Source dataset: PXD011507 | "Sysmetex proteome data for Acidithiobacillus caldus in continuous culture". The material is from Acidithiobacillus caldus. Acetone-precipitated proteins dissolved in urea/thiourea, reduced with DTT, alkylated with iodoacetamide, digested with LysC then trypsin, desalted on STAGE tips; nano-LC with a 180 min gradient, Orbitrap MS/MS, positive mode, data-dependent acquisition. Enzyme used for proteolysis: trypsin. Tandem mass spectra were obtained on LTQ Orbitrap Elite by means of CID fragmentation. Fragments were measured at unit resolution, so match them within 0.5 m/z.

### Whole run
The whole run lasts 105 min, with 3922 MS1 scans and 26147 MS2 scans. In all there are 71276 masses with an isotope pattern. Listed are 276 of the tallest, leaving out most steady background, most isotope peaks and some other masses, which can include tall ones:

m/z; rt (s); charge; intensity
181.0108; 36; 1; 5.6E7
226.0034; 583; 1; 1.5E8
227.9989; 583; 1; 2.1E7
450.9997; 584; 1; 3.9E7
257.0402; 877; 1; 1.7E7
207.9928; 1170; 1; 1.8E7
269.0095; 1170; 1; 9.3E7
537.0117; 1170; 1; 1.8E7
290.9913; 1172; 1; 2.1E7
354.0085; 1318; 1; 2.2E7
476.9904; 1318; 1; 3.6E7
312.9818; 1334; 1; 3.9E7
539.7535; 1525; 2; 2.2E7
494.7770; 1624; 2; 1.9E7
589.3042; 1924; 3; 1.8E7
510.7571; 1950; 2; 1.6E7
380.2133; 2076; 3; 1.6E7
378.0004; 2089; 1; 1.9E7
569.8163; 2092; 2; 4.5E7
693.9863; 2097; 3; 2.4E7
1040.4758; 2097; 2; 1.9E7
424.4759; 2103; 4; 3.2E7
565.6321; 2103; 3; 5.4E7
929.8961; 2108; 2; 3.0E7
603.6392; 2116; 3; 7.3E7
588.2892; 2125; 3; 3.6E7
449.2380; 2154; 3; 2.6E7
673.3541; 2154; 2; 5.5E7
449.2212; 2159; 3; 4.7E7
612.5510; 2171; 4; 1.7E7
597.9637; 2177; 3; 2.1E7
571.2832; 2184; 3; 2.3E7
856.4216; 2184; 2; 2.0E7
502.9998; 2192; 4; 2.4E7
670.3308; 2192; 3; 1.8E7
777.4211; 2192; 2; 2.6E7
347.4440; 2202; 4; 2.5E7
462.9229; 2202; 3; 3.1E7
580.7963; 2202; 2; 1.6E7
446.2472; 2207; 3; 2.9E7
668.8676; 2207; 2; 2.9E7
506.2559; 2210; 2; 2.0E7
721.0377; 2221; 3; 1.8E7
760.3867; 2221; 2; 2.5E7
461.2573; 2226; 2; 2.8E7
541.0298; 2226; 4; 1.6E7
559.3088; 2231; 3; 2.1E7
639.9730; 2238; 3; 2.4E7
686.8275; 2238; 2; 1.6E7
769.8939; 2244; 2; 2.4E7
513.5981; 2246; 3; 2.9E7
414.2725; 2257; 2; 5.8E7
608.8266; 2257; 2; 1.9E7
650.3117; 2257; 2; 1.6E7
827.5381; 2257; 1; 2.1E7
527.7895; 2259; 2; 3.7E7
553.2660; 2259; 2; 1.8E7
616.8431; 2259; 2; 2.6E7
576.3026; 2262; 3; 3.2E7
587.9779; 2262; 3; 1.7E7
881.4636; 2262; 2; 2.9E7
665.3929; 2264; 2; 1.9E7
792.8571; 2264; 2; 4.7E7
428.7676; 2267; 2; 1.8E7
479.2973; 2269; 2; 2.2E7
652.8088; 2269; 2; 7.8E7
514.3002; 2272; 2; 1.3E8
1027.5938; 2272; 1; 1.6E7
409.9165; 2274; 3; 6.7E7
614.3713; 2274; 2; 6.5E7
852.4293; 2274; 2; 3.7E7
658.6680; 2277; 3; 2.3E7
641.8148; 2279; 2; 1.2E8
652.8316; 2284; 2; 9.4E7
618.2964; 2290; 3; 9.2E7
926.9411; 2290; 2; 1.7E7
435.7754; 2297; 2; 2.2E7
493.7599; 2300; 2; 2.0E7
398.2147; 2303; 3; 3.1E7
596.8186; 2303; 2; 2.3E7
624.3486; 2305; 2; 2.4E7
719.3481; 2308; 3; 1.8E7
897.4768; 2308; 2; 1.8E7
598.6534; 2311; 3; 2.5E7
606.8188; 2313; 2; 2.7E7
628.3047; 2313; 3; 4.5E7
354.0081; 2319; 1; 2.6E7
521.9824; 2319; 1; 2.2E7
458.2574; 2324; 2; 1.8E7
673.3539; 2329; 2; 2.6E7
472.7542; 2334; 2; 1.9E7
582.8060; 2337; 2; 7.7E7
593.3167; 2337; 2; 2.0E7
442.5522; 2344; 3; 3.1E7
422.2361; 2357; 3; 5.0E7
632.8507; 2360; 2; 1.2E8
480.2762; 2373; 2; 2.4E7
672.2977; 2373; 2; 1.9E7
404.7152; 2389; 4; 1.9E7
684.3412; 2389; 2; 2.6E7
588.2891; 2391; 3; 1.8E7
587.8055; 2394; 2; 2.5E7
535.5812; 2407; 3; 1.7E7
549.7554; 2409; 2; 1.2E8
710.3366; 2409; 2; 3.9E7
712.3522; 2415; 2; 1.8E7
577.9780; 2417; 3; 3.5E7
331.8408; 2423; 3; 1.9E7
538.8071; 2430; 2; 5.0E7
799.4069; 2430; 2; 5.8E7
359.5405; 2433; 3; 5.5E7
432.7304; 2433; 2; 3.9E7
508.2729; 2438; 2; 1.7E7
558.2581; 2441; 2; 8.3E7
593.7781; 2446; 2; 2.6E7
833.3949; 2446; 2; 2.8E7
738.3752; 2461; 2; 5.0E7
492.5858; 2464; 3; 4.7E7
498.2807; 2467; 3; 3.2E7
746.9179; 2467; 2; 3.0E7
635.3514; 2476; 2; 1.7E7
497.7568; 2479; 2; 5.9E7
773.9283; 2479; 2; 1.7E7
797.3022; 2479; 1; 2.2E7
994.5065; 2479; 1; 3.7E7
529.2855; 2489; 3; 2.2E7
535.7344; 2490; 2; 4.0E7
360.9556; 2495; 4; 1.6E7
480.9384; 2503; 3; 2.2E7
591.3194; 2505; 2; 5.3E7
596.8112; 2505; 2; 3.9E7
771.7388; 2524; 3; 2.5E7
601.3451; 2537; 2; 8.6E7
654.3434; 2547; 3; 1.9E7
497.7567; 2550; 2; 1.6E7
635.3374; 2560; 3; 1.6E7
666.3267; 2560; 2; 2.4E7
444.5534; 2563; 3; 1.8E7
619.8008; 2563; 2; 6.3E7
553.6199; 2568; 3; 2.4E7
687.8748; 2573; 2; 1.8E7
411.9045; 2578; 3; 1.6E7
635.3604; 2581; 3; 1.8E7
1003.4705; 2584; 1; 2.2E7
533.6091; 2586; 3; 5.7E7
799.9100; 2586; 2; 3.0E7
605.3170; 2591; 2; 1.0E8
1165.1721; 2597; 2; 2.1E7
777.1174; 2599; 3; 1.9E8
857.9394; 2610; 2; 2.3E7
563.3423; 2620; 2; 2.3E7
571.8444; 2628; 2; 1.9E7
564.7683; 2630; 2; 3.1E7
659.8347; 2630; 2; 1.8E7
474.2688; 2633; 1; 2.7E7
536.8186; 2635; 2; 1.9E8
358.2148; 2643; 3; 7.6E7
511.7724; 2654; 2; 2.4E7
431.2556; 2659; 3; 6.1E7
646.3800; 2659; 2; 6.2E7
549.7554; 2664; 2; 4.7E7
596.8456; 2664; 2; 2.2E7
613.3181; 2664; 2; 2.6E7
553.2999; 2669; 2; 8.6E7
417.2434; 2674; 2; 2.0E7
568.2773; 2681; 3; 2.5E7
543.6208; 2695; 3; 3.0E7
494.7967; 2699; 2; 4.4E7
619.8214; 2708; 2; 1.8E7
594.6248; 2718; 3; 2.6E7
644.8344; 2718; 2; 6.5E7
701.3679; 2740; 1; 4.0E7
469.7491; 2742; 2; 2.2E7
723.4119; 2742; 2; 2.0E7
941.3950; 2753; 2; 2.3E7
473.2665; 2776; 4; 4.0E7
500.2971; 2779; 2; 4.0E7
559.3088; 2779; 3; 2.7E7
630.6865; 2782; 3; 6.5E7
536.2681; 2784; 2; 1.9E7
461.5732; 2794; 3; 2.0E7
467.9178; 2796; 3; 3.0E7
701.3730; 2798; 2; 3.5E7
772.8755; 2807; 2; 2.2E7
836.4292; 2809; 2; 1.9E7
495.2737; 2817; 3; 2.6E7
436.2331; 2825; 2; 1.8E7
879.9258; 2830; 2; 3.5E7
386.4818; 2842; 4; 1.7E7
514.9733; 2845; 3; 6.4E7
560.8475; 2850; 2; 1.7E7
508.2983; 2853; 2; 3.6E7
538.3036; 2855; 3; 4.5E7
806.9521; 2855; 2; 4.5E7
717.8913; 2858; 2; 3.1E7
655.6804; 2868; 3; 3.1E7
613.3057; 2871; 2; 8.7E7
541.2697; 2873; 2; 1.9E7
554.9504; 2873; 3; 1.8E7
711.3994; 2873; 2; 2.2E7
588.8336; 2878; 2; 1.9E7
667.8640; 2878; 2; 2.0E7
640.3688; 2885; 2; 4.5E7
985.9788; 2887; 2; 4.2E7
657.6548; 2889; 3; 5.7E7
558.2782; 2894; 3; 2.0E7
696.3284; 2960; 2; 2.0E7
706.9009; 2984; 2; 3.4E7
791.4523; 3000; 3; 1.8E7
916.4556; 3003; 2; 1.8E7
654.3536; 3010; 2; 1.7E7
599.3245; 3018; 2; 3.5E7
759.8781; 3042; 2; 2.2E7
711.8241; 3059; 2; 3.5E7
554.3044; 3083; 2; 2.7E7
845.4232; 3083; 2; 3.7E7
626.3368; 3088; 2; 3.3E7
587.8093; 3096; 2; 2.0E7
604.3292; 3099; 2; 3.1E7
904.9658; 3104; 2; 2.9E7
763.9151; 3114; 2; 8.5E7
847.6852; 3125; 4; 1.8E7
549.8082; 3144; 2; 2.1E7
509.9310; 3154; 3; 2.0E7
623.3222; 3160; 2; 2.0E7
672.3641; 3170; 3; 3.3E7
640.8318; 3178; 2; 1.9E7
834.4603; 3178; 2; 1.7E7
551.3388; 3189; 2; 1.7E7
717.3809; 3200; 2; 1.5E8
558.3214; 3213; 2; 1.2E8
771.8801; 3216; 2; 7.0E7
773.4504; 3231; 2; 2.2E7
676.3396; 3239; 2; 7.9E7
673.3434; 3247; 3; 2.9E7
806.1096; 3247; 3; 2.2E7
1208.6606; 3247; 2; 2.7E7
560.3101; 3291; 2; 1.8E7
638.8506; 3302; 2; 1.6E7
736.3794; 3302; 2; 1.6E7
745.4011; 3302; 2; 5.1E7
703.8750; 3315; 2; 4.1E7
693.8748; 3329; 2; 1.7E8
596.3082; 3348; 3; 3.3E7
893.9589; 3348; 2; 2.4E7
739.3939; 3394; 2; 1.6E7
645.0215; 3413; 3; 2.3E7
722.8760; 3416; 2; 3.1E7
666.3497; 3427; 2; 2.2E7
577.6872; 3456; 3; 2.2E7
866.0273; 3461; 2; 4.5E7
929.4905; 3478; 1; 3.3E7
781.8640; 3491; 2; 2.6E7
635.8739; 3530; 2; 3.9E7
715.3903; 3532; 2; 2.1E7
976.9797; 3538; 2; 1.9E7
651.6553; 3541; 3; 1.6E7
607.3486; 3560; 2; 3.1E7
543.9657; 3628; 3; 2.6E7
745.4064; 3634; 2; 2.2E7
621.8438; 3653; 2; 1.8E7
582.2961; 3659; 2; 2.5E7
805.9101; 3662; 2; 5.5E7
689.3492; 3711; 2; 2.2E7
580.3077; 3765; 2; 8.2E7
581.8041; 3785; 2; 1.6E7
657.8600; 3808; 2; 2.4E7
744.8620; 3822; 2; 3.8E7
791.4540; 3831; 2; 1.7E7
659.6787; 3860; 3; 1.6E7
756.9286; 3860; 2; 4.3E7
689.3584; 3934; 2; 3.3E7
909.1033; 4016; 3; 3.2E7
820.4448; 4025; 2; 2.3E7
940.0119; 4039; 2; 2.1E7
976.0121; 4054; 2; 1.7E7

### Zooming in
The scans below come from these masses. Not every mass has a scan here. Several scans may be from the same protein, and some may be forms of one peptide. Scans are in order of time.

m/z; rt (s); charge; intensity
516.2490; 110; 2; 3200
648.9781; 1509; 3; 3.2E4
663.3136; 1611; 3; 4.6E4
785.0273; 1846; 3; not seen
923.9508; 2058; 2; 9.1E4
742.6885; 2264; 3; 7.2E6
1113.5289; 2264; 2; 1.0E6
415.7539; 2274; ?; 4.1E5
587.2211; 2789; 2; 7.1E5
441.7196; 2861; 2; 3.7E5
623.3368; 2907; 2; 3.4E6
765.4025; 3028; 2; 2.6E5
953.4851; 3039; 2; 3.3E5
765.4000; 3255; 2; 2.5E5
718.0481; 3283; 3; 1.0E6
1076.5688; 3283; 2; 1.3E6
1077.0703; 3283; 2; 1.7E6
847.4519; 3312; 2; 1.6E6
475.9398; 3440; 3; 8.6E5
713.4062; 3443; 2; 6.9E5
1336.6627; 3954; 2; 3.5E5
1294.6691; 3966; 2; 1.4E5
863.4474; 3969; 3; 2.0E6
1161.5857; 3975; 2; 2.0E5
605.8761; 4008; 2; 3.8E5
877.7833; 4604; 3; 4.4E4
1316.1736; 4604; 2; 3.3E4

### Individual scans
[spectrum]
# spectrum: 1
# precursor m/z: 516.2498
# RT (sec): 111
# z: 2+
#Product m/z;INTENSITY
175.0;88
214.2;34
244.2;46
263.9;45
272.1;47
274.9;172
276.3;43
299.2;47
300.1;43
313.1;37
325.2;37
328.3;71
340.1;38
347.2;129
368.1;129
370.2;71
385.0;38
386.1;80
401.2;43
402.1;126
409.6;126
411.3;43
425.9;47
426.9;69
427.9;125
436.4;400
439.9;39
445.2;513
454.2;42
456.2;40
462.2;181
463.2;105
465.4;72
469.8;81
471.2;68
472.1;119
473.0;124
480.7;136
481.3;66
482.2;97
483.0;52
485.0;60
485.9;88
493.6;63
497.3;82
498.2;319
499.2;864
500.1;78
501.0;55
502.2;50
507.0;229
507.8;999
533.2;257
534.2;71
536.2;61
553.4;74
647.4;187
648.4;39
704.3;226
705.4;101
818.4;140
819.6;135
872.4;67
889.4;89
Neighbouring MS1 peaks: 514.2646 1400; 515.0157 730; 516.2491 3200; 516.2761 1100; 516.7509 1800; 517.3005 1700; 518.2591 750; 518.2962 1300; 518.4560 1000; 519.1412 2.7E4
Matched peaks: 175.0: y1 +R | 276.3: y2 +T | 347.2: y3 +A | 462.2: y4 +D | 533.2: y5 +A | 647.4: y6 +N | 704.3: y7 +G | 818.4: y8 +N | 409.6: y8++ | 889.4: y9 +A | 480.7: y10++ +A | 214.2: b3 +AAA | 328.3: b4 +N | 499.2: b6 +GN | 872.4: y9-NH3 | 436.4: y9-H2O++ | 368.1: b5-NH3 | 481.3: b6-H2O | 482.2: b6-NH3 | 471.2: a6 | 445.2: y9++ or y4-NH3 | 507.0: precursor-H2O++ | 500.1: b6 13C | 534.2: y5 13C | 648.4: y6 13C | 705.4: y7 13C
Potential peptides:
  AAANGNADATR - firm
From: Sel1 domain protein repeat-containing protein (BAE27_10060, A0A1E7YLN1)

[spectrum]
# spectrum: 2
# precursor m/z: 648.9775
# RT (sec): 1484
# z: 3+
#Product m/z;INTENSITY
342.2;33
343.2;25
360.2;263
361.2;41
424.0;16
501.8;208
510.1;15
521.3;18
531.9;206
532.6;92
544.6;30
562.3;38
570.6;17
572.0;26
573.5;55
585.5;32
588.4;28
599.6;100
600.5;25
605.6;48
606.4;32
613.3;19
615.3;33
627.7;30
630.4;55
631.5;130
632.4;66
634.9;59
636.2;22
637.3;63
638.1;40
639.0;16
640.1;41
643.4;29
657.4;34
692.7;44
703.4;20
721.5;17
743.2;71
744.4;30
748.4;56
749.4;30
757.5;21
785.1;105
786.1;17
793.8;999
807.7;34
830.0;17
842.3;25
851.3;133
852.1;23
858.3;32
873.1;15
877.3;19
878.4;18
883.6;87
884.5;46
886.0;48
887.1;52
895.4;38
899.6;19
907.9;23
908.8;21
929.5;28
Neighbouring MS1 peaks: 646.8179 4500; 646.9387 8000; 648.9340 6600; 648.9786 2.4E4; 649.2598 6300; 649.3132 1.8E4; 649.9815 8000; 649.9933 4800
Matched peaks: 360.2: y3 +QGR | 562.3: y5 +SD | 748.4: y7 +GE | 531.9: y10++ +TGR | 657.4: b6 | 883.6: b8 +PE | 599.6: b11++ +TGR | 793.8: b15++ | 361.2: y3 13C | 749.4: y7 13C | 884.5: b8 13C
Potential peptides:
  LNSEGRPETGRGESDQGR - good
From: Outer membrane lipoprotein Slp (BAE27_03480, A0A1E7YQ25)

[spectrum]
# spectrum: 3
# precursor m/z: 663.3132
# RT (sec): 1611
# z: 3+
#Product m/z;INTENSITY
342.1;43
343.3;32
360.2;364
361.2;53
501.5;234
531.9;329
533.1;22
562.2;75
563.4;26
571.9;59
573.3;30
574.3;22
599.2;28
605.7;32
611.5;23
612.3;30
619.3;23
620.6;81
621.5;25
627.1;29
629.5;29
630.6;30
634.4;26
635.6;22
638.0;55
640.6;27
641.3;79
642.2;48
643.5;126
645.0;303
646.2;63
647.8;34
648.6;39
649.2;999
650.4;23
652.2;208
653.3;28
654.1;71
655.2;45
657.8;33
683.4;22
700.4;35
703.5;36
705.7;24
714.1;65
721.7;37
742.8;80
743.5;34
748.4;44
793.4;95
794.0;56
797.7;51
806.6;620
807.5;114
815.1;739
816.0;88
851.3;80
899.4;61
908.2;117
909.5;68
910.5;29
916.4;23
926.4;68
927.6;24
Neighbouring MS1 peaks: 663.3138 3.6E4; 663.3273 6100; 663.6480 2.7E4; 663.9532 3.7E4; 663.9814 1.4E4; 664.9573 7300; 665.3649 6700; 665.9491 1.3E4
Relative to scan 2, the neutral mass is about 43.01 Da heavier. Recurring here: scan 2's y3, y5 and y10++. Shifted by that mass, divided by the ion's charge: scan 2's b6 to 700.4, b8 to 926.4, b15++ to 815.1.
Matched peaks: 360.2: y3 +QGR | 562.2: y5 +SD | 531.9: y10++ | 645.0: y12++ +PE | 501.5: y14+++ +GR | 700.4: b6 | 926.4: b8 +PE | 620.6: b11++ +TGR | 649.2: b12++ +G | 815.1: b15++ +ESD | 742.8: y14-NH3++ or y14-H2O++ | 908.2: b8-H2O or y17-NH3++ | 361.2: y3 13C | 563.4: y5 13C | 927.6: b8 13C
Potential peptides:
  (carb)-LNSEGRPETGRGESDQGR - good
From: Outer membrane lipoprotein Slp (BAE27_03480, A0A1E7YQ25)

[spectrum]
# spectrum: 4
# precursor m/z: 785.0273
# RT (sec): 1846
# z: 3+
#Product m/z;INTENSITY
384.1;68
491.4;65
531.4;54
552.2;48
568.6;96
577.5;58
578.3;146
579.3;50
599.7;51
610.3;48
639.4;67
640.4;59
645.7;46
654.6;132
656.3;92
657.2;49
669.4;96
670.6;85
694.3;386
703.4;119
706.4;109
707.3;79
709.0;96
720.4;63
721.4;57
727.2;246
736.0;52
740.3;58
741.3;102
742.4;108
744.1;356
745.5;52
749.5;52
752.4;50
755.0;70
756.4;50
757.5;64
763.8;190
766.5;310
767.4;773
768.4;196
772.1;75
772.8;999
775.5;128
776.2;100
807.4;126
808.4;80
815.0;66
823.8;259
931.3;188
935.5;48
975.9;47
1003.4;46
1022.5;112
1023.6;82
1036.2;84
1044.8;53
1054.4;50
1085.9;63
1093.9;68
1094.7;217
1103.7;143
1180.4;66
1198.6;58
Matched peaks: no ion series assigned
Potential peptides: unassigned

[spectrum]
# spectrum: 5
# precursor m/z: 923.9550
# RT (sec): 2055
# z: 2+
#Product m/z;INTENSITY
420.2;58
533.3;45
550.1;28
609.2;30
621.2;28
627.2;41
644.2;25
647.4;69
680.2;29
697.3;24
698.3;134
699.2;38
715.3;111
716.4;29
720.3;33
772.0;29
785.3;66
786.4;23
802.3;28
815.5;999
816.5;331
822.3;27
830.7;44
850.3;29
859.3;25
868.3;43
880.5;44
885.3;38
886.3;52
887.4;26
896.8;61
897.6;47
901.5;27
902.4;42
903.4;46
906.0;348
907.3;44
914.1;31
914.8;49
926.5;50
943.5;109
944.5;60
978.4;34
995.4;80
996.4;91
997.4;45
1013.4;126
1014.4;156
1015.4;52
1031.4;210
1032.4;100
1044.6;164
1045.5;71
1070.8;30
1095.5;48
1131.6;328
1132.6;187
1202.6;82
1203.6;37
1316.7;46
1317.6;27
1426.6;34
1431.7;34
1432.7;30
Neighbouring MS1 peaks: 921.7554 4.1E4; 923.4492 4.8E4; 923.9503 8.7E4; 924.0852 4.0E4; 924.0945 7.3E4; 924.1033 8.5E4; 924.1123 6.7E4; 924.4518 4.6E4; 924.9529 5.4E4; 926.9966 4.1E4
Matched peaks: 420.2: y4 | 533.3: y5 +L | 647.4: y6 +N | 815.5: y8 +PA | 943.5: y9 +Q | 1044.6: y10 +T | 1131.6: y11 +S | 1202.6: y12 +A | 1316.7: y13 +N | 1431.7: y14 +D | 644.2: b6 | 715.3: b7 +A | 802.3: b8 +S | 903.4: b9 +T | 1031.4: b10 +Q | 1426.6: b14 | 926.5: y9-NH3 | 627.2: b6-NH3 | 697.3: b7-H2O | 698.3: b7-NH3 | 785.3: b8-NH3 | 885.3: b9-H2O | 886.3: b9-NH3 | 1013.4: b10-H2O | 1014.4: b10-NH3 | 699.2: b7-NH3 13C | 786.4: b8-NH3 13C | 816.5: y8 13C | 887.4: b9-NH3 13C | 944.5: y9 13C | 1015.4: b10-NH3 13C | 1032.4: b10 13C | 1045.5: y10 13C | 1132.6: y11 13C | 1203.6: y12 13C | 1317.6: y13 13C | 1432.7: y14 13C
Potential peptides:
  GEVEDNASTQPANLTTAK with an M+1 precursor - firm
From: Sel1 domain protein repeat-containing protein (BAE27_10060, A0A1E7YLN1)

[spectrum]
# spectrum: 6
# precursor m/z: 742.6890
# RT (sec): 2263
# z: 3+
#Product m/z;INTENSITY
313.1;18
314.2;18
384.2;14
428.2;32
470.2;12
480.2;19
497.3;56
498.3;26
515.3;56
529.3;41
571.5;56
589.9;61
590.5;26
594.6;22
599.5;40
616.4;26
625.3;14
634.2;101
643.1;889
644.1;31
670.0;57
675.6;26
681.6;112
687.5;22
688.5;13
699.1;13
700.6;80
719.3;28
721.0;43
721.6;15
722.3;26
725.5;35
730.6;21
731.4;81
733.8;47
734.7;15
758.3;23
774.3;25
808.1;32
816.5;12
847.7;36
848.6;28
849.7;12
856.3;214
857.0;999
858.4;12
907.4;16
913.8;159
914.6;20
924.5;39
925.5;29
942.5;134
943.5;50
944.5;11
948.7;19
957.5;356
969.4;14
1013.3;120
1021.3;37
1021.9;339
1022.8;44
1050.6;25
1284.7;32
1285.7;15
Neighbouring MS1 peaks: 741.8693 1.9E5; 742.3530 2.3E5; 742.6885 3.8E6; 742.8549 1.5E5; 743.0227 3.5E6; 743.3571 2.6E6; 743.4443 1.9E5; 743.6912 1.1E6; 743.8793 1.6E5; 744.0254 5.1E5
Matched peaks: 529.3: y5 | 616.4: y6 +S | 687.5: y7 +A | 1050.6: y10 +SFE | 594.6: y11++ +H | 1284.7: y12 +P | 643.1: y12++ | 700.6: y13++ +D | 808.1: y15++ +NT | 856.3: y16++ +P | 913.8: y17++ +N | 1021.9: y19++ +ES | 681.6: y19+++ | 515.3: b5 | 942.5: b9 | 497.3: b5-H2O | 924.5: b9-H2O | 634.2: y12-H2O++ or y12-NH3++ | 943.5: b9 13C | 1285.7: y12 13C
Potential peptides:
  AIESNPNTDPHSFEASPSVAR - firm
From: Cation ABC transporter substrate-binding protein (BAE27_12040, A0A1E7YKG9)

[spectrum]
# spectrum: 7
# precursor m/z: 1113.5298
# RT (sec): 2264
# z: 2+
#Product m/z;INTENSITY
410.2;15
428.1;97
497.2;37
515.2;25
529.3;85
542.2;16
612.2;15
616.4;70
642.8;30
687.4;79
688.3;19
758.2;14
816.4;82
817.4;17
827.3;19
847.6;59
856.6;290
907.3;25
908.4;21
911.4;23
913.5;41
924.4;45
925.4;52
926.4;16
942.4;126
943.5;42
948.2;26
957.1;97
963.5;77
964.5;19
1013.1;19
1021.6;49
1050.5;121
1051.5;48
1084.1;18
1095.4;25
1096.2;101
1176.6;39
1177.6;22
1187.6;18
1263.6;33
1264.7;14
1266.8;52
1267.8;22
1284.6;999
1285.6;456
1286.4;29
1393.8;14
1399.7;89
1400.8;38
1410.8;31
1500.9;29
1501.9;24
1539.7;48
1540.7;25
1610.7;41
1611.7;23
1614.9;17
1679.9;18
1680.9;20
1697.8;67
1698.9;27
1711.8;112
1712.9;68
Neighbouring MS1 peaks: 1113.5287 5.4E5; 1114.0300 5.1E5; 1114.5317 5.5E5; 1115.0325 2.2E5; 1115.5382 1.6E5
The same neutral mass as scan 6, at another charge and at about the same time. Shared peaks include scan 6's y5, y6, y7, y10, y12, y12++, y16++ and y17++.
Matched peaks: 529.3: y5 | 616.4: y6 +S | 687.4: y7 +A | 816.4: y8 +E | 963.5: y9 +F | 1050.5: y10 +S | 1284.6: y12 +PH | 642.8: y12++ | 1399.7: y13 +D | 1500.9: y14 +T | 1711.8: y16 +PN | 856.6: y16++ | 913.5: y17++ +N | 957.1: y18++ +S | 515.2: b5 | 942.4: b9 | 1176.6: b11 +PH | 1263.6: b12 +S | 1539.7: b14 +FE | 1610.7: b15 +A | 1697.8: b16 +S | 497.2: b5-H2O | 924.4: b9-H2O | 925.4: b9-NH3 | 688.3: y7 13C | 817.4: y8 13C | 926.4: b9-NH3 13C | 943.5: b9 13C | 964.5: y9 13C | 1051.5: y10 13C | 1177.6: b11 13C | 1264.7: b12 13C | 1285.6: y12 13C | 1400.8: y13 13C | 1501.9: y14 13C | 1540.7: b14 13C | 1611.7: b15 13C | 1698.9: b16 13C | 1712.9: y16 13C
Potential peptides:
  AIESNPNTDPHSFEASPSVAR - firm
From: Cation ABC transporter substrate-binding protein (BAE27_12040, A0A1E7YKG9)

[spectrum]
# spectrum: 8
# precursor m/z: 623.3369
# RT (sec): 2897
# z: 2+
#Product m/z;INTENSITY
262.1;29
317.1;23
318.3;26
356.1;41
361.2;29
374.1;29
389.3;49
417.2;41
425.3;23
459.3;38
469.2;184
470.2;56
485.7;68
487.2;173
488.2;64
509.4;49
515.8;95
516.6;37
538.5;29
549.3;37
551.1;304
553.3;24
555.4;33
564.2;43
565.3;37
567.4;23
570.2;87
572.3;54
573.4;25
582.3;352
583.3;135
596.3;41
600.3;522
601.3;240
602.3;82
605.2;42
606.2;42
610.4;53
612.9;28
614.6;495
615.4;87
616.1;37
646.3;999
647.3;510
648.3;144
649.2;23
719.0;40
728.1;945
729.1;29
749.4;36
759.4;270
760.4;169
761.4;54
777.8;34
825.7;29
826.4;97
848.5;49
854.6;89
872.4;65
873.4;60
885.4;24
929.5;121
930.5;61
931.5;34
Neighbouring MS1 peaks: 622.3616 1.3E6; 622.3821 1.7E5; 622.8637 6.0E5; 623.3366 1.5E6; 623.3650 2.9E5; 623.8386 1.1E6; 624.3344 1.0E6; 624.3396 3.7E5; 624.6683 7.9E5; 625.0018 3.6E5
Matched peaks: 262.1: y2 +SR | 361.2: y3 +V | 549.3: y5 +GM | 646.3: y6 +P | 759.4: y7 +L | 872.4: y8 +L | 929.5: y9 +G | 515.8: y10++ +T | 551.1: y11++ +A | 317.1: b4 | 374.1: b5 +G | 487.2: b6 +L | 600.3: b7 +L | 885.4: b10 +PGM | 356.1: b5-H2O | 469.2: b6-H2O | 582.3: b7-H2O | 459.3: a6 | 572.3: a7 | 614.6: precursor-H2O++ | 470.2: b6-H2O 13C | 488.2: b6 13C | 583.3: b7-H2O 13C | 601.3: b7 13C | 647.3: y6 13C | 760.4: y7 13C | 930.5: y9 13C
Potential peptides:
  SGATGLLPGMVSR - firm
From: Thioredoxin-like fold domain-containing protein (BAE27_01835, A0A1E7YQX8)

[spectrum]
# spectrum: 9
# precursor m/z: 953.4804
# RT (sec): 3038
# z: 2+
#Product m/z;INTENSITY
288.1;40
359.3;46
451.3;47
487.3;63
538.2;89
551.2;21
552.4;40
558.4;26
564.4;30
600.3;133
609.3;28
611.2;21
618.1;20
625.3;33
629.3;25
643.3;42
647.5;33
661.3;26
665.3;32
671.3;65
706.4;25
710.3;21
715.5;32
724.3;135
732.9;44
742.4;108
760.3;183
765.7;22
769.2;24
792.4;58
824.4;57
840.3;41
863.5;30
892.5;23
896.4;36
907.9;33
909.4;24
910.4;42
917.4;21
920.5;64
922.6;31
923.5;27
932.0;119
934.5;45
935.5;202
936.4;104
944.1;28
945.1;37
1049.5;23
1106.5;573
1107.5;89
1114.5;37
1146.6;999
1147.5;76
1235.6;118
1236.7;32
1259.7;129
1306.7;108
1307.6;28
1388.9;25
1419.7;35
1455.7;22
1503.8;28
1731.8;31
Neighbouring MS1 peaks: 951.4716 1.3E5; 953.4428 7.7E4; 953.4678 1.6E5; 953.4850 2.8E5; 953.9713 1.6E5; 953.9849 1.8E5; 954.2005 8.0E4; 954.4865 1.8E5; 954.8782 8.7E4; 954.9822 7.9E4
Matched peaks: 288.1: y2 +LR | 451.3: y3 +Y | 564.4: y4 +L | 792.4: y6 +NN | 863.5: y7 +A | 920.5: y8 +G | 1049.5: y9 +E | 1146.6: y10 +P | 1259.7: y11 +L | 1503.8: y13 +DE | 760.3: b7 | 1114.5: b11 | 1455.7: b14 +NNL | 1731.8: b16 +YL | 661.3: y5-NH3 | 629.3: b6-H2O | 742.4: b7-H2O | 1147.5: y10 13C
Potential peptides:
  VTTTDELPEGANNLYLR - good
From: Fumarylacetoacetate hydrolase (BAE27_13700, A0A1E7YJK5)

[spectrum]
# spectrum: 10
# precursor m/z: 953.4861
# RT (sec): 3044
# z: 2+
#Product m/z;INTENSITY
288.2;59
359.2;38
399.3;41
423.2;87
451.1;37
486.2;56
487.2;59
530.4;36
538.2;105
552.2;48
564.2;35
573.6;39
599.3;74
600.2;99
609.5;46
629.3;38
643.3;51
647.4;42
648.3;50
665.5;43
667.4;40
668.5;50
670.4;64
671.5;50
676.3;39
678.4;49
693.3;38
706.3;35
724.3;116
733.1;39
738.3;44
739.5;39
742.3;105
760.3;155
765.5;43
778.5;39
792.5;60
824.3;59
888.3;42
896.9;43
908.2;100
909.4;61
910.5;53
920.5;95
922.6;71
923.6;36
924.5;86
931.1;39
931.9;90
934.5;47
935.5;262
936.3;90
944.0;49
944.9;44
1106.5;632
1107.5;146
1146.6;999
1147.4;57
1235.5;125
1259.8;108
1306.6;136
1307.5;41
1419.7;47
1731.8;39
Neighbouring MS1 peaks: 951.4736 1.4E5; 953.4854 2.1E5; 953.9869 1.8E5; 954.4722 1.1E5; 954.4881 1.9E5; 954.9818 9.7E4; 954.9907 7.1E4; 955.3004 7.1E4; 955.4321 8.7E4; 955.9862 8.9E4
The same precursor as scan 9 and at about the same time. Recurring here: that scan's b16, y2, y3, y4, y6, y8, y10 and y11.
Matched peaks: 288.2: y2 +LR | 451.1: y3 +Y | 564.2: y4 +L | 678.4: y5 +N | 792.5: y6 +N | 920.5: y8 +GA | 1146.6: y10 +PE | 1259.8: y11 +L | 647.4: b6 | 760.3: b7 +L | 1731.8: b16 | 629.3: b6-H2O | 742.3: b7-H2O | 1147.4: y10 13C
Potential peptides:
  VTTTDELPEGANNLYLR - firm
From: Fumarylacetoacetate hydrolase (BAE27_13700, A0A1E7YJK5)

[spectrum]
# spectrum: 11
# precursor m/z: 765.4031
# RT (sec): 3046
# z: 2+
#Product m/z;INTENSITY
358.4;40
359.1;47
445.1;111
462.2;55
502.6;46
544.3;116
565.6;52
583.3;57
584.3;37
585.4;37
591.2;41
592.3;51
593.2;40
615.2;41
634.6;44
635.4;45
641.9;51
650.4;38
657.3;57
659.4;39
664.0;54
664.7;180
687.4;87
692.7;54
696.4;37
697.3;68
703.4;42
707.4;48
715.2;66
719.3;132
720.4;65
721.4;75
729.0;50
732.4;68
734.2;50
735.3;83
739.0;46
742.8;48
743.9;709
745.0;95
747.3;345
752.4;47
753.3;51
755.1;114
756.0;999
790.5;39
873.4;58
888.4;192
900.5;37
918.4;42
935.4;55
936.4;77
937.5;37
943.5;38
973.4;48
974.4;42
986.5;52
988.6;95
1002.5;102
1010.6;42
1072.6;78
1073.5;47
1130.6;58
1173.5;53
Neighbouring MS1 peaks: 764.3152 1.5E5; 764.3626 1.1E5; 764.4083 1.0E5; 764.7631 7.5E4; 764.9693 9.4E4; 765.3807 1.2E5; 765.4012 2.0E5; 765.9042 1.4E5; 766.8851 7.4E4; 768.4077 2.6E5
Matched peaks: 544.3: y5 | 615.2: y6 +A | 1072.6: y10 | 359.1: b3 +MNL | 719.3: b6 +VNF | 986.5: b9 +VPA | 756.0: precursor-H2O++ | 720.4: b6 13C
Potential peptides:
  MNLVNFVPASNPAR - tentative
From: Uncharacterized protein (BAE30_08505, A0A1E7YVL1), if the peptide is right

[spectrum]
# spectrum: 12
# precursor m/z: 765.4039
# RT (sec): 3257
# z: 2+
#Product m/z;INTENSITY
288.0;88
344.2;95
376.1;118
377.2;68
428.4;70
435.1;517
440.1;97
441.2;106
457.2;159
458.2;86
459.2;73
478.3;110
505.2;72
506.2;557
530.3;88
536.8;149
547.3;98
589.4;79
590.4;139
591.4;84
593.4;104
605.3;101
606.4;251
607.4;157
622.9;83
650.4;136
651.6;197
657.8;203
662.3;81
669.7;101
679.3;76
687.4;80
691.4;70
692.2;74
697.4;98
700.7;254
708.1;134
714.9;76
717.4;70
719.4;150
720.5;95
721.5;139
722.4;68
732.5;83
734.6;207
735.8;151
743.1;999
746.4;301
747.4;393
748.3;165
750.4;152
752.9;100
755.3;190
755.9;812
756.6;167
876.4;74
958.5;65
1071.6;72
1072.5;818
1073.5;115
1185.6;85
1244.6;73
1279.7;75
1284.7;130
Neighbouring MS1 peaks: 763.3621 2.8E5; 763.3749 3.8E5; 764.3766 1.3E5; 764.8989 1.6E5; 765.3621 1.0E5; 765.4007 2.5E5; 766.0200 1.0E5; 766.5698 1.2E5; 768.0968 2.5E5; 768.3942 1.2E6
Matched peaks: 457.2: y4 | 1072.5: y10 | 536.8: y10++ | 719.4: b6 | 441.2: b4-NH3 | 691.4: a6 | 440.1: b4-H2O or y4-NH3 | 1284.7: y12 or b12 | 755.9: precursor-H2O++
Potential peptides:
  MNLVNFVPASNPAR - tentative
From: Uncharacterized protein (BAE30_08505, A0A1E7YVL1), if the peptide is right

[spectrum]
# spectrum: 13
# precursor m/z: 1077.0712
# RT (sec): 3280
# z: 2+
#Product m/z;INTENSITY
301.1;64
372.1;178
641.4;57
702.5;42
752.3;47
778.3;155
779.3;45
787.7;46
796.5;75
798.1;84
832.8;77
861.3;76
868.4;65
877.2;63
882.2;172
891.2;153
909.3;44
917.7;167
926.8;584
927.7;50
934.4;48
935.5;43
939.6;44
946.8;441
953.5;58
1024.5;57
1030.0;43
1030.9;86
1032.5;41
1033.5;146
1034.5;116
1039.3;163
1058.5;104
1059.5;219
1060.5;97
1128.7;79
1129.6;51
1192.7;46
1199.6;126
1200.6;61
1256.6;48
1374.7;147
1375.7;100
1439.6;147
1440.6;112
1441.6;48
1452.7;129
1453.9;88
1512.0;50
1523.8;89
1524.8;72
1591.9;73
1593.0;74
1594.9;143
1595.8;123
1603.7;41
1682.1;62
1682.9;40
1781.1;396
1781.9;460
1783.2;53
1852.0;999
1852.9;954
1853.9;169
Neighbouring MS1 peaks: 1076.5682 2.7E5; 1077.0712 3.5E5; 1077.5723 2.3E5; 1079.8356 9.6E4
Matched peaks: 301.1: y3 +PQG | 372.1: y4 +A | 953.5: y11 | 1024.5: y12 +A | 1374.7: y16 | 946.8: y21++ | 641.4: b6 | 778.3: b7 +H | 1128.7: b11 | 1199.6: b12 +A | 1256.6: b13 +G | 1452.7: b15 +PV | 1523.8: b16 +A | 1594.9: b17 +A | 798.1: b17++ | 1781.1: b19 +SV | 891.2: b19++ | 1852.0: b20 +A | 926.8: b20++ | 1039.3: b22++ +PQ | 917.7: b20-H2O++ | 779.3: b7 13C | 1129.6: b11 13C | 1200.6: b12 13C | 1375.7: y16 13C | 1453.9: b15 13C | 1524.8: b16 13C | 1595.8: b17 13C | 1781.9: b19 13C | 1852.9: b20 13C
Potential peptides:
  MEPAVLHPGPVAGPVAASVAPQG with an M+1 precursor - firm
From: Sel1 domain protein repeat-containing protein (BAE27_10060, A0A1E7YLN1)

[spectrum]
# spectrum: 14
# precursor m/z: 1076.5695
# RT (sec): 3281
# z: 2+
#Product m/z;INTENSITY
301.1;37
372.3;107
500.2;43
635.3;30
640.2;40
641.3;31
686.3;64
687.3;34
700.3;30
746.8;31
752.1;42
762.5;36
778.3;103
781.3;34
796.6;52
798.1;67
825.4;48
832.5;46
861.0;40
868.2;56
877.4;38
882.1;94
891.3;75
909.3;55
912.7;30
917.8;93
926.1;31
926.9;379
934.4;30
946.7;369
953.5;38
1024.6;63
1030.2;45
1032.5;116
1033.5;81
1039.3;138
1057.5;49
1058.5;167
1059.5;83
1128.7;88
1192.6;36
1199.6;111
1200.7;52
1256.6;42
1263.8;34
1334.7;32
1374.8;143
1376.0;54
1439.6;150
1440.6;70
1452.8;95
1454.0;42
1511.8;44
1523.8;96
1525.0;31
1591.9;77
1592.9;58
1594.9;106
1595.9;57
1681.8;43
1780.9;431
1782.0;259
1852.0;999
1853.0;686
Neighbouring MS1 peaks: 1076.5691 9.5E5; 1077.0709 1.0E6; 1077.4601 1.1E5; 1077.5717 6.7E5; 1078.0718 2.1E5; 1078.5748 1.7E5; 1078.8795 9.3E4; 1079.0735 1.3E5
Matched peaks: 301.1: y3 +PQG | 372.3: y4 +A | 700.3: y8 | 953.5: y11 +GPV | 1024.6: y12 +A | 1374.8: y16 | 1511.8: y17 +H | 946.7: y21++ | 778.3: b7 | 1128.7: b11 | 1199.6: b12 +A | 1256.6: b13 +G | 1452.8: b15 +PV | 1523.8: b16 +A | 1594.9: b17 +A | 1681.8: b18 +S | 1780.9: b19 +V | 1852.0: b20 +A | 926.9: b20++ | 1039.3: b22++ +PQ | 882.1: b19-H2O++ | 500.2: a5 | 1200.7: b12 13C | 1454.0: b15 13C | 1525.0: b16 13C | 1595.9: b17 13C | 1782.0: b19 13C | 1853.0: b20 13C
Potential peptides:
  MEPAVLHPGPVAGPVAASVAPQG - firm
From: Sel1 domain protein repeat-containing protein (BAE27_10060, A0A1E7YLN1)

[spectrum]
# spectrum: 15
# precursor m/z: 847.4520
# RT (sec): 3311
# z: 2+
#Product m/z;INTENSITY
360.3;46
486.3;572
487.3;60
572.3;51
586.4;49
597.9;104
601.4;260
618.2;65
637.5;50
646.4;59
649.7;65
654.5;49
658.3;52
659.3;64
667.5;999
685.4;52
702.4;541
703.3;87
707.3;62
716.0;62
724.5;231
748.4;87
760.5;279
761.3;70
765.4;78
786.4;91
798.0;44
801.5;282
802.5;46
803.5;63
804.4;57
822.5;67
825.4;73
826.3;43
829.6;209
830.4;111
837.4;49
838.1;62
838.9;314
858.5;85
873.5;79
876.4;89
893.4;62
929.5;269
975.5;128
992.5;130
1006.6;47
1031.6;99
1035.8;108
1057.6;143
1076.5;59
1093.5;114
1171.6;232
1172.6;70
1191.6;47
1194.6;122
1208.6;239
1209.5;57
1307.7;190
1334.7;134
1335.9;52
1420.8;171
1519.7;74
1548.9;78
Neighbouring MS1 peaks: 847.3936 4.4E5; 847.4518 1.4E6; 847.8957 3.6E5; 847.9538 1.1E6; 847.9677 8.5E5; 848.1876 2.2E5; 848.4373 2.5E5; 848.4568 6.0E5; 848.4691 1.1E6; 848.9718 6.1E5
Matched peaks: 486.3: y4 | 601.4: y5 +D | 702.4: y6 +T | 801.5: y7 +V | 929.5: y8 +Q | 1057.6: y9 +Q | 1171.6: y10 +N | 586.4: y10++ | 1334.7: y11 +Y | 667.5: y11++ | 724.5: y12++ +L | 798.0: y13++ +F | 360.3: b3 +VFL | 765.4: b6 +YNQ | 893.4: b7 +Q | 992.5: b8 +V | 1093.5: b9 +T | 1208.6: b10 +D | 1519.7: b13 +PLT | 685.4: y6-NH3 | 748.4: b6-NH3 | 876.4: b7-NH3 | 975.5: b8-NH3 | 1076.5: b9-NH3 | 1191.6: b10-NH3 | 838.9: precursor-H2O++ | 487.3: y4 13C | 703.3: y6 13C | 802.5: y7 13C | 1172.6: y10 13C | 1209.5: b10 13C
Potential peptides:
  VFLYNQQVTDPLTR - firm
From: Cation ABC transporter substrate-binding protein (BAE27_12040, A0A1E7YKG9)

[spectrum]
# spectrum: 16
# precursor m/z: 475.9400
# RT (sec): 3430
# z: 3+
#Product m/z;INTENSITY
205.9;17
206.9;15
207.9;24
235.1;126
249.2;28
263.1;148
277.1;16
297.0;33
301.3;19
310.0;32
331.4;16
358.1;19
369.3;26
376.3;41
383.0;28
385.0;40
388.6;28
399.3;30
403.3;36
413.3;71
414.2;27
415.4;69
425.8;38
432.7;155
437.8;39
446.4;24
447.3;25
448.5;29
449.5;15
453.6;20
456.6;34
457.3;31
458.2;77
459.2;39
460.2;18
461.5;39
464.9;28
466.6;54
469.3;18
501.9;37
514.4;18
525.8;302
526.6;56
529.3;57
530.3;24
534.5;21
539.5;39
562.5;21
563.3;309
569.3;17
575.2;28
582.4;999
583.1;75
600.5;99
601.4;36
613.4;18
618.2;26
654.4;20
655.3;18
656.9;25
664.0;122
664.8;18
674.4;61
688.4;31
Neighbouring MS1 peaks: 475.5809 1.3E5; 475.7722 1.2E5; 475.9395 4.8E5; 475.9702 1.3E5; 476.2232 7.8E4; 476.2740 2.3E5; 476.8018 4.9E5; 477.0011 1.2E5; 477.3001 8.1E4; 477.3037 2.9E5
Matched peaks: 654.4: y5 | 432.7: y7++ +PL | 525.8: y8++ +W | 582.4: y9++ +L | 664.0: y10++ +Y | 263.1: b2 +VY | 376.3: b3 +L | 235.1: a2
Potential peptides:
  VYLWPLRPPER - good
From: Outer membrane lipoprotein Slp (BAE27_03480, A0A1E7YQ25)

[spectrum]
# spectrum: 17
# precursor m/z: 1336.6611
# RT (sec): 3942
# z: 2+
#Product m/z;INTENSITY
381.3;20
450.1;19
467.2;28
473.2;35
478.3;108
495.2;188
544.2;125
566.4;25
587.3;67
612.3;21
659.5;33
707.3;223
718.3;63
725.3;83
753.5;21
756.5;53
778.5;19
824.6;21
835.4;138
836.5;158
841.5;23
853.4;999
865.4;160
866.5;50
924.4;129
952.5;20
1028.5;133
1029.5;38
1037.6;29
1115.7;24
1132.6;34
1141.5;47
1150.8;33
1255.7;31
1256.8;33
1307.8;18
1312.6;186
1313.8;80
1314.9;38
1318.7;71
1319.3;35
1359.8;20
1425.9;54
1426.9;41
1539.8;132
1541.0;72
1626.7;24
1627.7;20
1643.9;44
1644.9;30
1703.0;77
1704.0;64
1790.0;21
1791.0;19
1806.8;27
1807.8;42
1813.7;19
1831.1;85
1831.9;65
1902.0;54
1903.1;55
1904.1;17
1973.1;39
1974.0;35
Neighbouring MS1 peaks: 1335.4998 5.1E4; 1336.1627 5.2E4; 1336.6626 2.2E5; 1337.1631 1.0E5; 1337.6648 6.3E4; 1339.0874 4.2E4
Matched peaks: 587.3: y6 | 718.3: y7 +M | 865.4: y8 +F | 1028.5: y9 +Y | 1141.5: y10 +L | 1255.7: y11 +N | 1312.6: y12 +G | 1425.9: y13 +L | 1539.8: y14 +N | 1902.0: y17 +AQY | 1973.1: y18 +A | 612.3: b6 | 841.5: b9 +SAA | 1132.6: b11 +QY | 1359.8: b13 +NL | 1643.9: b16 +GNL | 1806.8: b17 +Y | 753.5: b8-NH3 | 952.5: b10-NH3 | 1626.7: b16-NH3 | 866.5: y8 13C | 1029.5: y9 13C | 1313.8: y12 13C | 1426.9: y13 13C | 1541.0: y14 13C | 1627.7: b16-NH3 13C | 1644.9: b16 13C | 1903.1: y17 13C | 1974.0: y18 13C
Potential peptides:
  AANQNISAAQYNLGNLYFMGQGVAR with an M+1 precursor - fair
  AANQNISAAQYN(deam)LGNLYFMGQGVAR - speculative
  AANQNISAAQYNLGN(deam)LYFMGQGVAR - speculative
From: Sel1 domain protein repeat-containing protein (BAE27_10060, A0A1E7YLN1)

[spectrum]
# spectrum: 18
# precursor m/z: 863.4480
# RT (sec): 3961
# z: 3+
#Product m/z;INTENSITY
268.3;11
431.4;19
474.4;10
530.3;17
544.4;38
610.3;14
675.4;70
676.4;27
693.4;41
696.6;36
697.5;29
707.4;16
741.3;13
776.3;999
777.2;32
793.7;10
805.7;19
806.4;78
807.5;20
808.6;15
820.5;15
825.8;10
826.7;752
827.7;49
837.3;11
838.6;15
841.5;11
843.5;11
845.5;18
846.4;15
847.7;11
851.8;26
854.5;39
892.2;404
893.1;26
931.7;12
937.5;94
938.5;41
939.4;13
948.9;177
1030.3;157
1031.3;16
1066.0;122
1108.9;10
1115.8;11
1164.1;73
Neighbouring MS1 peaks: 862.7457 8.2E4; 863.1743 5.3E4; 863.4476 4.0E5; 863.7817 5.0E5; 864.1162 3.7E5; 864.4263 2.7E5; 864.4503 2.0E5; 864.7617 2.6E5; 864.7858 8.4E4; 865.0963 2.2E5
Matched peaks: 826.7: y16++ | 892.2: y17++ +M | 948.9: y18++ +L | 1030.3: y19++ +Y | 1066.0: y20++ +A | 776.3: y22+++ +PV | 693.4: b6 | 806.4: b7 +L | 937.5: b8 +M | 675.4: b6-H2O | 676.4: b6-H2O 13C | 807.5: b7 13C | 938.5: b8 13C
Potential peptides:
  YVPVAYLMPSSTPEAAAILQSSHR - tentative
From: Thioredoxin-like fold domain-containing protein (BAE27_01835, A0A1E7YQX8), if the peptide is right

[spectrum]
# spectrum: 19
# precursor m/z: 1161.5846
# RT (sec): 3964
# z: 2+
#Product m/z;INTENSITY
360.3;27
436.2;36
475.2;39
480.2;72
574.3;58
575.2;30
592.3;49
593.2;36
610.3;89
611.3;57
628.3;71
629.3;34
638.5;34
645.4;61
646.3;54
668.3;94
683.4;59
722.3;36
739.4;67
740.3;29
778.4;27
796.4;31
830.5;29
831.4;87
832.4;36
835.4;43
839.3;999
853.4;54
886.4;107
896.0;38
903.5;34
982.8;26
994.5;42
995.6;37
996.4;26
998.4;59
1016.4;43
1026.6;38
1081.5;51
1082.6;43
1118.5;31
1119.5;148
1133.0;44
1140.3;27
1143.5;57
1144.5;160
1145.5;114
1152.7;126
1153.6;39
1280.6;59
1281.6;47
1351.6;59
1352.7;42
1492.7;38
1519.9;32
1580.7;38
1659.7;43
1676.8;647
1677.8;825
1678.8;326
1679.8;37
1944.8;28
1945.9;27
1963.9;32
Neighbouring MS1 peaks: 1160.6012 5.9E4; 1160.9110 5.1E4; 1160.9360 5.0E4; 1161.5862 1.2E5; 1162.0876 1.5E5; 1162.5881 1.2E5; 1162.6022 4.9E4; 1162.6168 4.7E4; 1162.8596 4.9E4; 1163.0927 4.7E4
Matched peaks: 360.3: y3 +GQR | 574.3: y5 +TI | 645.4: y6 +A | 831.4: y7 +W | 994.5: y8 +Y | 1081.5: y9 +S | 1280.6: y11 +QA | 1351.6: y12 +A | 1676.8: y15 +PPM | 839.3: y15++ | 1963.9: y18 +SSL | 646.3: b7 | 1677.8: b16 | 886.4: y16-H2O++ | 1944.8: b19-H2O | 832.4: y7 13C | 1082.6: y9 13C | 1281.6: y11 13C | 1352.7: y12 13C | 1678.8: b16 13C
Potential peptides:
  ATVSSSLPPMAQASYWATIGQR - firm
From: Thioredoxin-like fold domain-containing protein (BAE27_01835, A0A1E7YQX8)

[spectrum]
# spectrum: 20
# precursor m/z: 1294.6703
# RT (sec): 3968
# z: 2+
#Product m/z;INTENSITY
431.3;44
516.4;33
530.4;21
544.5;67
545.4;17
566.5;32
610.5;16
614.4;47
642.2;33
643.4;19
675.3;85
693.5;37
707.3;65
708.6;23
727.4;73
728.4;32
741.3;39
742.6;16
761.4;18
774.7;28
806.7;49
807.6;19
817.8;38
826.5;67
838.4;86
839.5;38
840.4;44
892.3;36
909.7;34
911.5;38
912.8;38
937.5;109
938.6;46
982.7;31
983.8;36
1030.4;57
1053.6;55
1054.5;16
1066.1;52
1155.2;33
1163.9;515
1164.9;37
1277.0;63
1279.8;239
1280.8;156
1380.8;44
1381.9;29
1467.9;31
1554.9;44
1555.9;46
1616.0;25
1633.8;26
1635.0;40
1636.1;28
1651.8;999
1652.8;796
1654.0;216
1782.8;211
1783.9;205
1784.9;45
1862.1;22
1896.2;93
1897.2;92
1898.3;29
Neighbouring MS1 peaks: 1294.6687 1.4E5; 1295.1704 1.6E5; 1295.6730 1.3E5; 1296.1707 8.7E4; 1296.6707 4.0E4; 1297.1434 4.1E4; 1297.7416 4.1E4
Matched peaks: 614.4: y5 | 727.4: y6 +L | 840.4: y7 +I | 911.5: y8 +A | 982.7: y9 +A | 1053.6: y10 +A | 1279.8: y12 +PE | 1380.8: y13 +T | 1467.9: y14 +S | 1554.9: y15 +S | 1651.8: y16 +P | 826.5: y16++ | 1782.8: y17 +M | 892.3: y17++ | 1896.2: y18 +L | 1163.9: y22++ | 530.4: b5 | 693.5: b6 +Y | 937.5: b8 +LM | 1862.1: b18 | 1633.8: y16-H2O | 675.3: b6-H2O | 431.3: a4 | 909.7: a8 | 728.4: y6 13C | 938.6: b8 13C | 1054.5: y10 13C | 1280.8: y12 13C | 1381.9: y13 13C | 1555.9: y15 13C | 1652.8: y16 13C | 1783.9: y17 13C | 1897.2: y18 13C
Potential peptides:
  YVPVAYLMPSSTPEAAAILQSSHR - firm
From: Thioredoxin-like fold domain-containing protein (BAE27_01835, A0A1E7YQX8)

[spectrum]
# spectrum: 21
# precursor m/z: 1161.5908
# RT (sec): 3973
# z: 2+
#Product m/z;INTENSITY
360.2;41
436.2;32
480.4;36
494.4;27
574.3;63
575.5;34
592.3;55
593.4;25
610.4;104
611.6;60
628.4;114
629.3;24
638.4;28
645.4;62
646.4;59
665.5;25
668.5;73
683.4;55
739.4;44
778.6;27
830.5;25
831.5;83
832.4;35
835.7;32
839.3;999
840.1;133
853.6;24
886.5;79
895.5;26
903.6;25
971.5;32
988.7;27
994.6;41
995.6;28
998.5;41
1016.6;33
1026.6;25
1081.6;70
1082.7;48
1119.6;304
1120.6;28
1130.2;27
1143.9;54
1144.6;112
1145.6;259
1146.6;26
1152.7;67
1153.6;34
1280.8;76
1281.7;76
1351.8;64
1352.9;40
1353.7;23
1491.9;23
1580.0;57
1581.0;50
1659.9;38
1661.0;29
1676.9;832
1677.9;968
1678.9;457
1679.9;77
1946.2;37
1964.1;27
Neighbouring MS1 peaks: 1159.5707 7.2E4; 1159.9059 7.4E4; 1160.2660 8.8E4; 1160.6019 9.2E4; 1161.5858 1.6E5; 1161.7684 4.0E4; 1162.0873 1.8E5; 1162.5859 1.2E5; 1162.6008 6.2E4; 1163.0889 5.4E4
Same precursor as scan 19 and at about the same time. Recurring here: that scan's y7, y8, y9, y11, y12, y15, y15++ and y18.
Matched peaks: 360.2: y3 +GQR | 574.3: y5 +TI | 645.4: y6 +A | 831.5: y7 +W | 994.6: y8 +Y | 1081.6: y9 +S | 1280.8: y11 +QA | 1351.8: y12 +A | 1580.0: y14 +PM | 1676.9: y15 +P | 839.3: y15++ | 895.5: y16++ +L | 1964.1: y18 +SS | 646.4: b7 | 971.5: b10 +PPM | 1677.9: b16 | 628.4: b7-H2O or y6-NH3 | 832.4: y7 13C | 995.6: y8 13C | 1082.7: y9 13C | 1281.7: y11 13C | 1352.9: y12 13C | 1581.0: y14 13C | 1678.9: b16 13C
Potential peptides:
  ATVSSSLPPMAQASYWATIGQR - firm
From: Thioredoxin-like fold domain-containing protein (BAE27_01835, A0A1E7YQX8)

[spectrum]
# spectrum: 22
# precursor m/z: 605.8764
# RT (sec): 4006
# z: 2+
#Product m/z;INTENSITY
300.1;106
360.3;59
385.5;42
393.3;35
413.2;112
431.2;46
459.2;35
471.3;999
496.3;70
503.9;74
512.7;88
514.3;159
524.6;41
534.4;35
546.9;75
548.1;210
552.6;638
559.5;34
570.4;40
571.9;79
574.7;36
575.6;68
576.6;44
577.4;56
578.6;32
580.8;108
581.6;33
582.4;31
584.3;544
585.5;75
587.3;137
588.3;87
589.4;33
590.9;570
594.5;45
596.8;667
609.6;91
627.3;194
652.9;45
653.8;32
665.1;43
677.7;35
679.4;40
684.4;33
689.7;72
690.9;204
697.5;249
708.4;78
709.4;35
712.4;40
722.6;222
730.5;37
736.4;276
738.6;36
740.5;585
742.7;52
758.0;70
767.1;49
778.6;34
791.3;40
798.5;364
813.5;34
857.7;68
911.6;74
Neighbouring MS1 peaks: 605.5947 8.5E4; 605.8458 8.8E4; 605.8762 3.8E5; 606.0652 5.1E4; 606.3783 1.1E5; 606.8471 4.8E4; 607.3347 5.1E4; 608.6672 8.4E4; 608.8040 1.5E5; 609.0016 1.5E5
Matched peaks: 471.3: y4 | 584.3: y5 +L | 697.5: y6 +L | 798.5: y7 +T | 911.6: y8 +L | 300.1: b3 +GEL | 413.2: b4 +L | 514.3: b5 +T | 627.3: b6 +L | 740.5: b7 +L | 496.3: b5-H2O | 712.4: a7 | 596.8: precursor-H2O++
Potential peptides:
  GELLTLLPNLK - firm
From: Thioredoxin-like fold domain-containing protein (BAE27_01835, A0A1E7YQX8)

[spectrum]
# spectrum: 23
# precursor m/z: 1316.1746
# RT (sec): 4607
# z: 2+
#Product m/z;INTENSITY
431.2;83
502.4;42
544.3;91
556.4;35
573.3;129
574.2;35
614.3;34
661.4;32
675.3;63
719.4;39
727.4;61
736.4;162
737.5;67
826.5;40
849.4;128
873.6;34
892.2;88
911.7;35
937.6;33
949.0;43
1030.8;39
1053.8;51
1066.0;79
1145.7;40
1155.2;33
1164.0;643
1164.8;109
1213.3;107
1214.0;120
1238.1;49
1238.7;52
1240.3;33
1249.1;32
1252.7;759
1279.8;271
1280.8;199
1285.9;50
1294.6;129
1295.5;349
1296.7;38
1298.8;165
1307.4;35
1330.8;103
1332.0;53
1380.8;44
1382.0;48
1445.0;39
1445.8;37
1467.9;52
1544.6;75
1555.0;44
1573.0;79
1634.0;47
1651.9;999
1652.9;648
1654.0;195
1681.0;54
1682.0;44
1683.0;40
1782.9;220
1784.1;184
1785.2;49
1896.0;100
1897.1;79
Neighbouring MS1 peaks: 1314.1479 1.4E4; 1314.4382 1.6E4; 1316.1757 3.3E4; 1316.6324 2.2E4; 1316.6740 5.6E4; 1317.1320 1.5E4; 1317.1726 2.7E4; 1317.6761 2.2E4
Relative to scan 20, this peptide measures about 43.01 Da heavier. Recurring here: scan 20's y13, y14, y16, y16++, y17, y17++, y18 and y22++. Moved by the same mass: that scan's b5 to 573.3, b6 to 736.4.
Matched peaks: 614.3: y5 | 727.4: y6 +L | 911.7: y8 +AI | 1053.8: y10 +AA | 1279.8: y12 +PE | 1380.8: y13 +T | 1467.9: y14 +S | 1651.9: y16 +PS | 826.5: y16++ | 1782.9: y17 +M | 892.2: y17++ | 1896.0: y18 +L | 1164.0: y22++ | 1213.3: y23++ +V | 502.4: b4 | 573.3: b5 +A | 736.4: b6 +Y | 849.4: b7 +L | 1634.0: y16-H2O | 556.4: b5-NH3 | 719.4: b6-NH3 | 1307.4: precursor-H2O++ | 574.2: b5 13C | 737.5: b6 13C | 1280.8: y12 13C | 1652.9: y16 13C | 1784.1: y17 13C | 1897.1: y18 13C
Potential peptides:
  (carb)-YVPVAYLMPSSTPEAAAILQSSHR - good
From: Thioredoxin-like fold domain-containing protein (BAE27_01835, A0A1E7YQX8)

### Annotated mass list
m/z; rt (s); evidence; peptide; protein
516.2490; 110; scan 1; AAANGNADATR; Sel1 domain protein repeat-containing protein (A0A1E7YLN1)
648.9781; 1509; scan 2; LNSEGRPETGRGESDQGR; Outer membrane lipoprotein Slp (A0A1E7YQ25)
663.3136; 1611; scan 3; (carb)-LNSEGRPETGRGESDQGR; Outer membrane lipoprotein Slp (A0A1E7YQ25)
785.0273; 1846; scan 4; unknown; -
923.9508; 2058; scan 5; GEVEDNASTQPANLTTAK with an M+1 precursor; Sel1 domain protein repeat-containing protein (A0A1E7YLN1)
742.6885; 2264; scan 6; AIESNPNTDPHSFEASPSVAR; Cation ABC transporter substrate-binding protein (A0A1E7YKG9)
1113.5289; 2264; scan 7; AIESNPNTDPHSFEASPSVAR; Cation ABC transporter substrate-binding protein (A0A1E7YKG9)
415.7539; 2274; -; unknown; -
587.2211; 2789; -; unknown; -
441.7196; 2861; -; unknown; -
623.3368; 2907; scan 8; SGATGLLPGMVSR; Thioredoxin-like fold domain-containing protein (A0A1E7YQX8)
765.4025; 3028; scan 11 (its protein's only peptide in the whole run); MNLVNFVPASNPAR (only a guess); Uncharacterized protein (A0A1E7YVL1), if the peptide is right (rests on one peptide)
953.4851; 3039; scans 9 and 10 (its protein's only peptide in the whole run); VTTTDELPEGANNLYLR; Fumarylacetoacetate hydrolase (A0A1E7YJK5) (rests on one peptide)
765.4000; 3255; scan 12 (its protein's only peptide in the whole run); MNLVNFVPASNPAR (only a guess); Uncharacterized protein (A0A1E7YVL1), if the peptide is right (rests on one peptide)
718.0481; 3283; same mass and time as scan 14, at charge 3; MEPAVLHPGPVAGPVAASVAPQG; Sel1 domain protein repeat-containing protein (A0A1E7YLN1)
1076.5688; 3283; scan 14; MEPAVLHPGPVAGPVAASVAPQG; Sel1 domain protein repeat-containing protein (A0A1E7YLN1)
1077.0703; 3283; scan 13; MEPAVLHPGPVAGPVAASVAPQG with an M+1 precursor; Sel1 domain protein repeat-containing protein (A0A1E7YLN1)
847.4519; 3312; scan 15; VFLYNQQVTDPLTR; Cation ABC transporter substrate-binding protein (A0A1E7YKG9)
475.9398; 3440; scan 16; VYLWPLRPPER; Outer membrane lipoprotein Slp (A0A1E7YQ25)
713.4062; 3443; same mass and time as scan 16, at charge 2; VYLWPLRPPER; Outer membrane lipoprotein Slp (A0A1E7YQ25)
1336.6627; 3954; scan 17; AANQNISAAQYNLGNLYFMGQGVAR with an M+1 precursor (uncertain); Sel1 domain protein repeat-containing protein (A0A1E7YLN1)
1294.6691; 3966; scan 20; YVPVAYLMPSSTPEAAAILQSSHR; Thioredoxin-like fold domain-containing protein (A0A1E7YQX8)
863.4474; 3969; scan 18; YVPVAYLMPSSTPEAAAILQSSHR (uncertain); Thioredoxin-like fold domain-containing protein (A0A1E7YQX8), if the peptide is right
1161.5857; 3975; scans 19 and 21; ATVSSSLPPMAQASYWATIGQR; Thioredoxin-like fold domain-containing protein (A0A1E7YQX8)
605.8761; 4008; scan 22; GELLTLLPNLK; Thioredoxin-like fold domain-containing protein (A0A1E7YQX8)
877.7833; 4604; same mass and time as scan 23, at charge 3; (carb)-YVPVAYLMPSSTPEAAAILQSSHR; Thioredoxin-like fold domain-containing protein (A0A1E7YQX8)
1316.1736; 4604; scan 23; (carb)-YVPVAYLMPSSTPEAAAILQSSHR; Thioredoxin-like fold domain-containing protein (A0A1E7YQX8)

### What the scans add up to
- Scans 1, 5, 13, 14 and 17: 4 peptides of Sel1 domain protein repeat-containing protein (BAE27_10060, A0A1E7YLN1). These scans cover residues 39-56, 121-145, 157-167 and 175-197 of its 197 residues.
- Scans 2, 3 and 16: 2 peptides of Outer membrane lipoprotein Slp (BAE27_03480, A0A1E7YQ25). These scans cover residues 74-91 and 140-150 of its 181 residues.
- Scans 6, 7 and 15: 2 peptides of Cation ABC transporter substrate-binding protein (BAE27_12040, A0A1E7YKG9). These scans cover residues 65-85 and 248-261 of its 312 residues.
- Scans 8, 19, 20, 21, 22 and 23: 4 peptides of Thioredoxin-like fold domain-containing protein (BAE27_01835, A0A1E7YQX8). These scans cover residues 14-35, 79-102 and 166-189 of its 189 residues. Scan 18 may belong here too.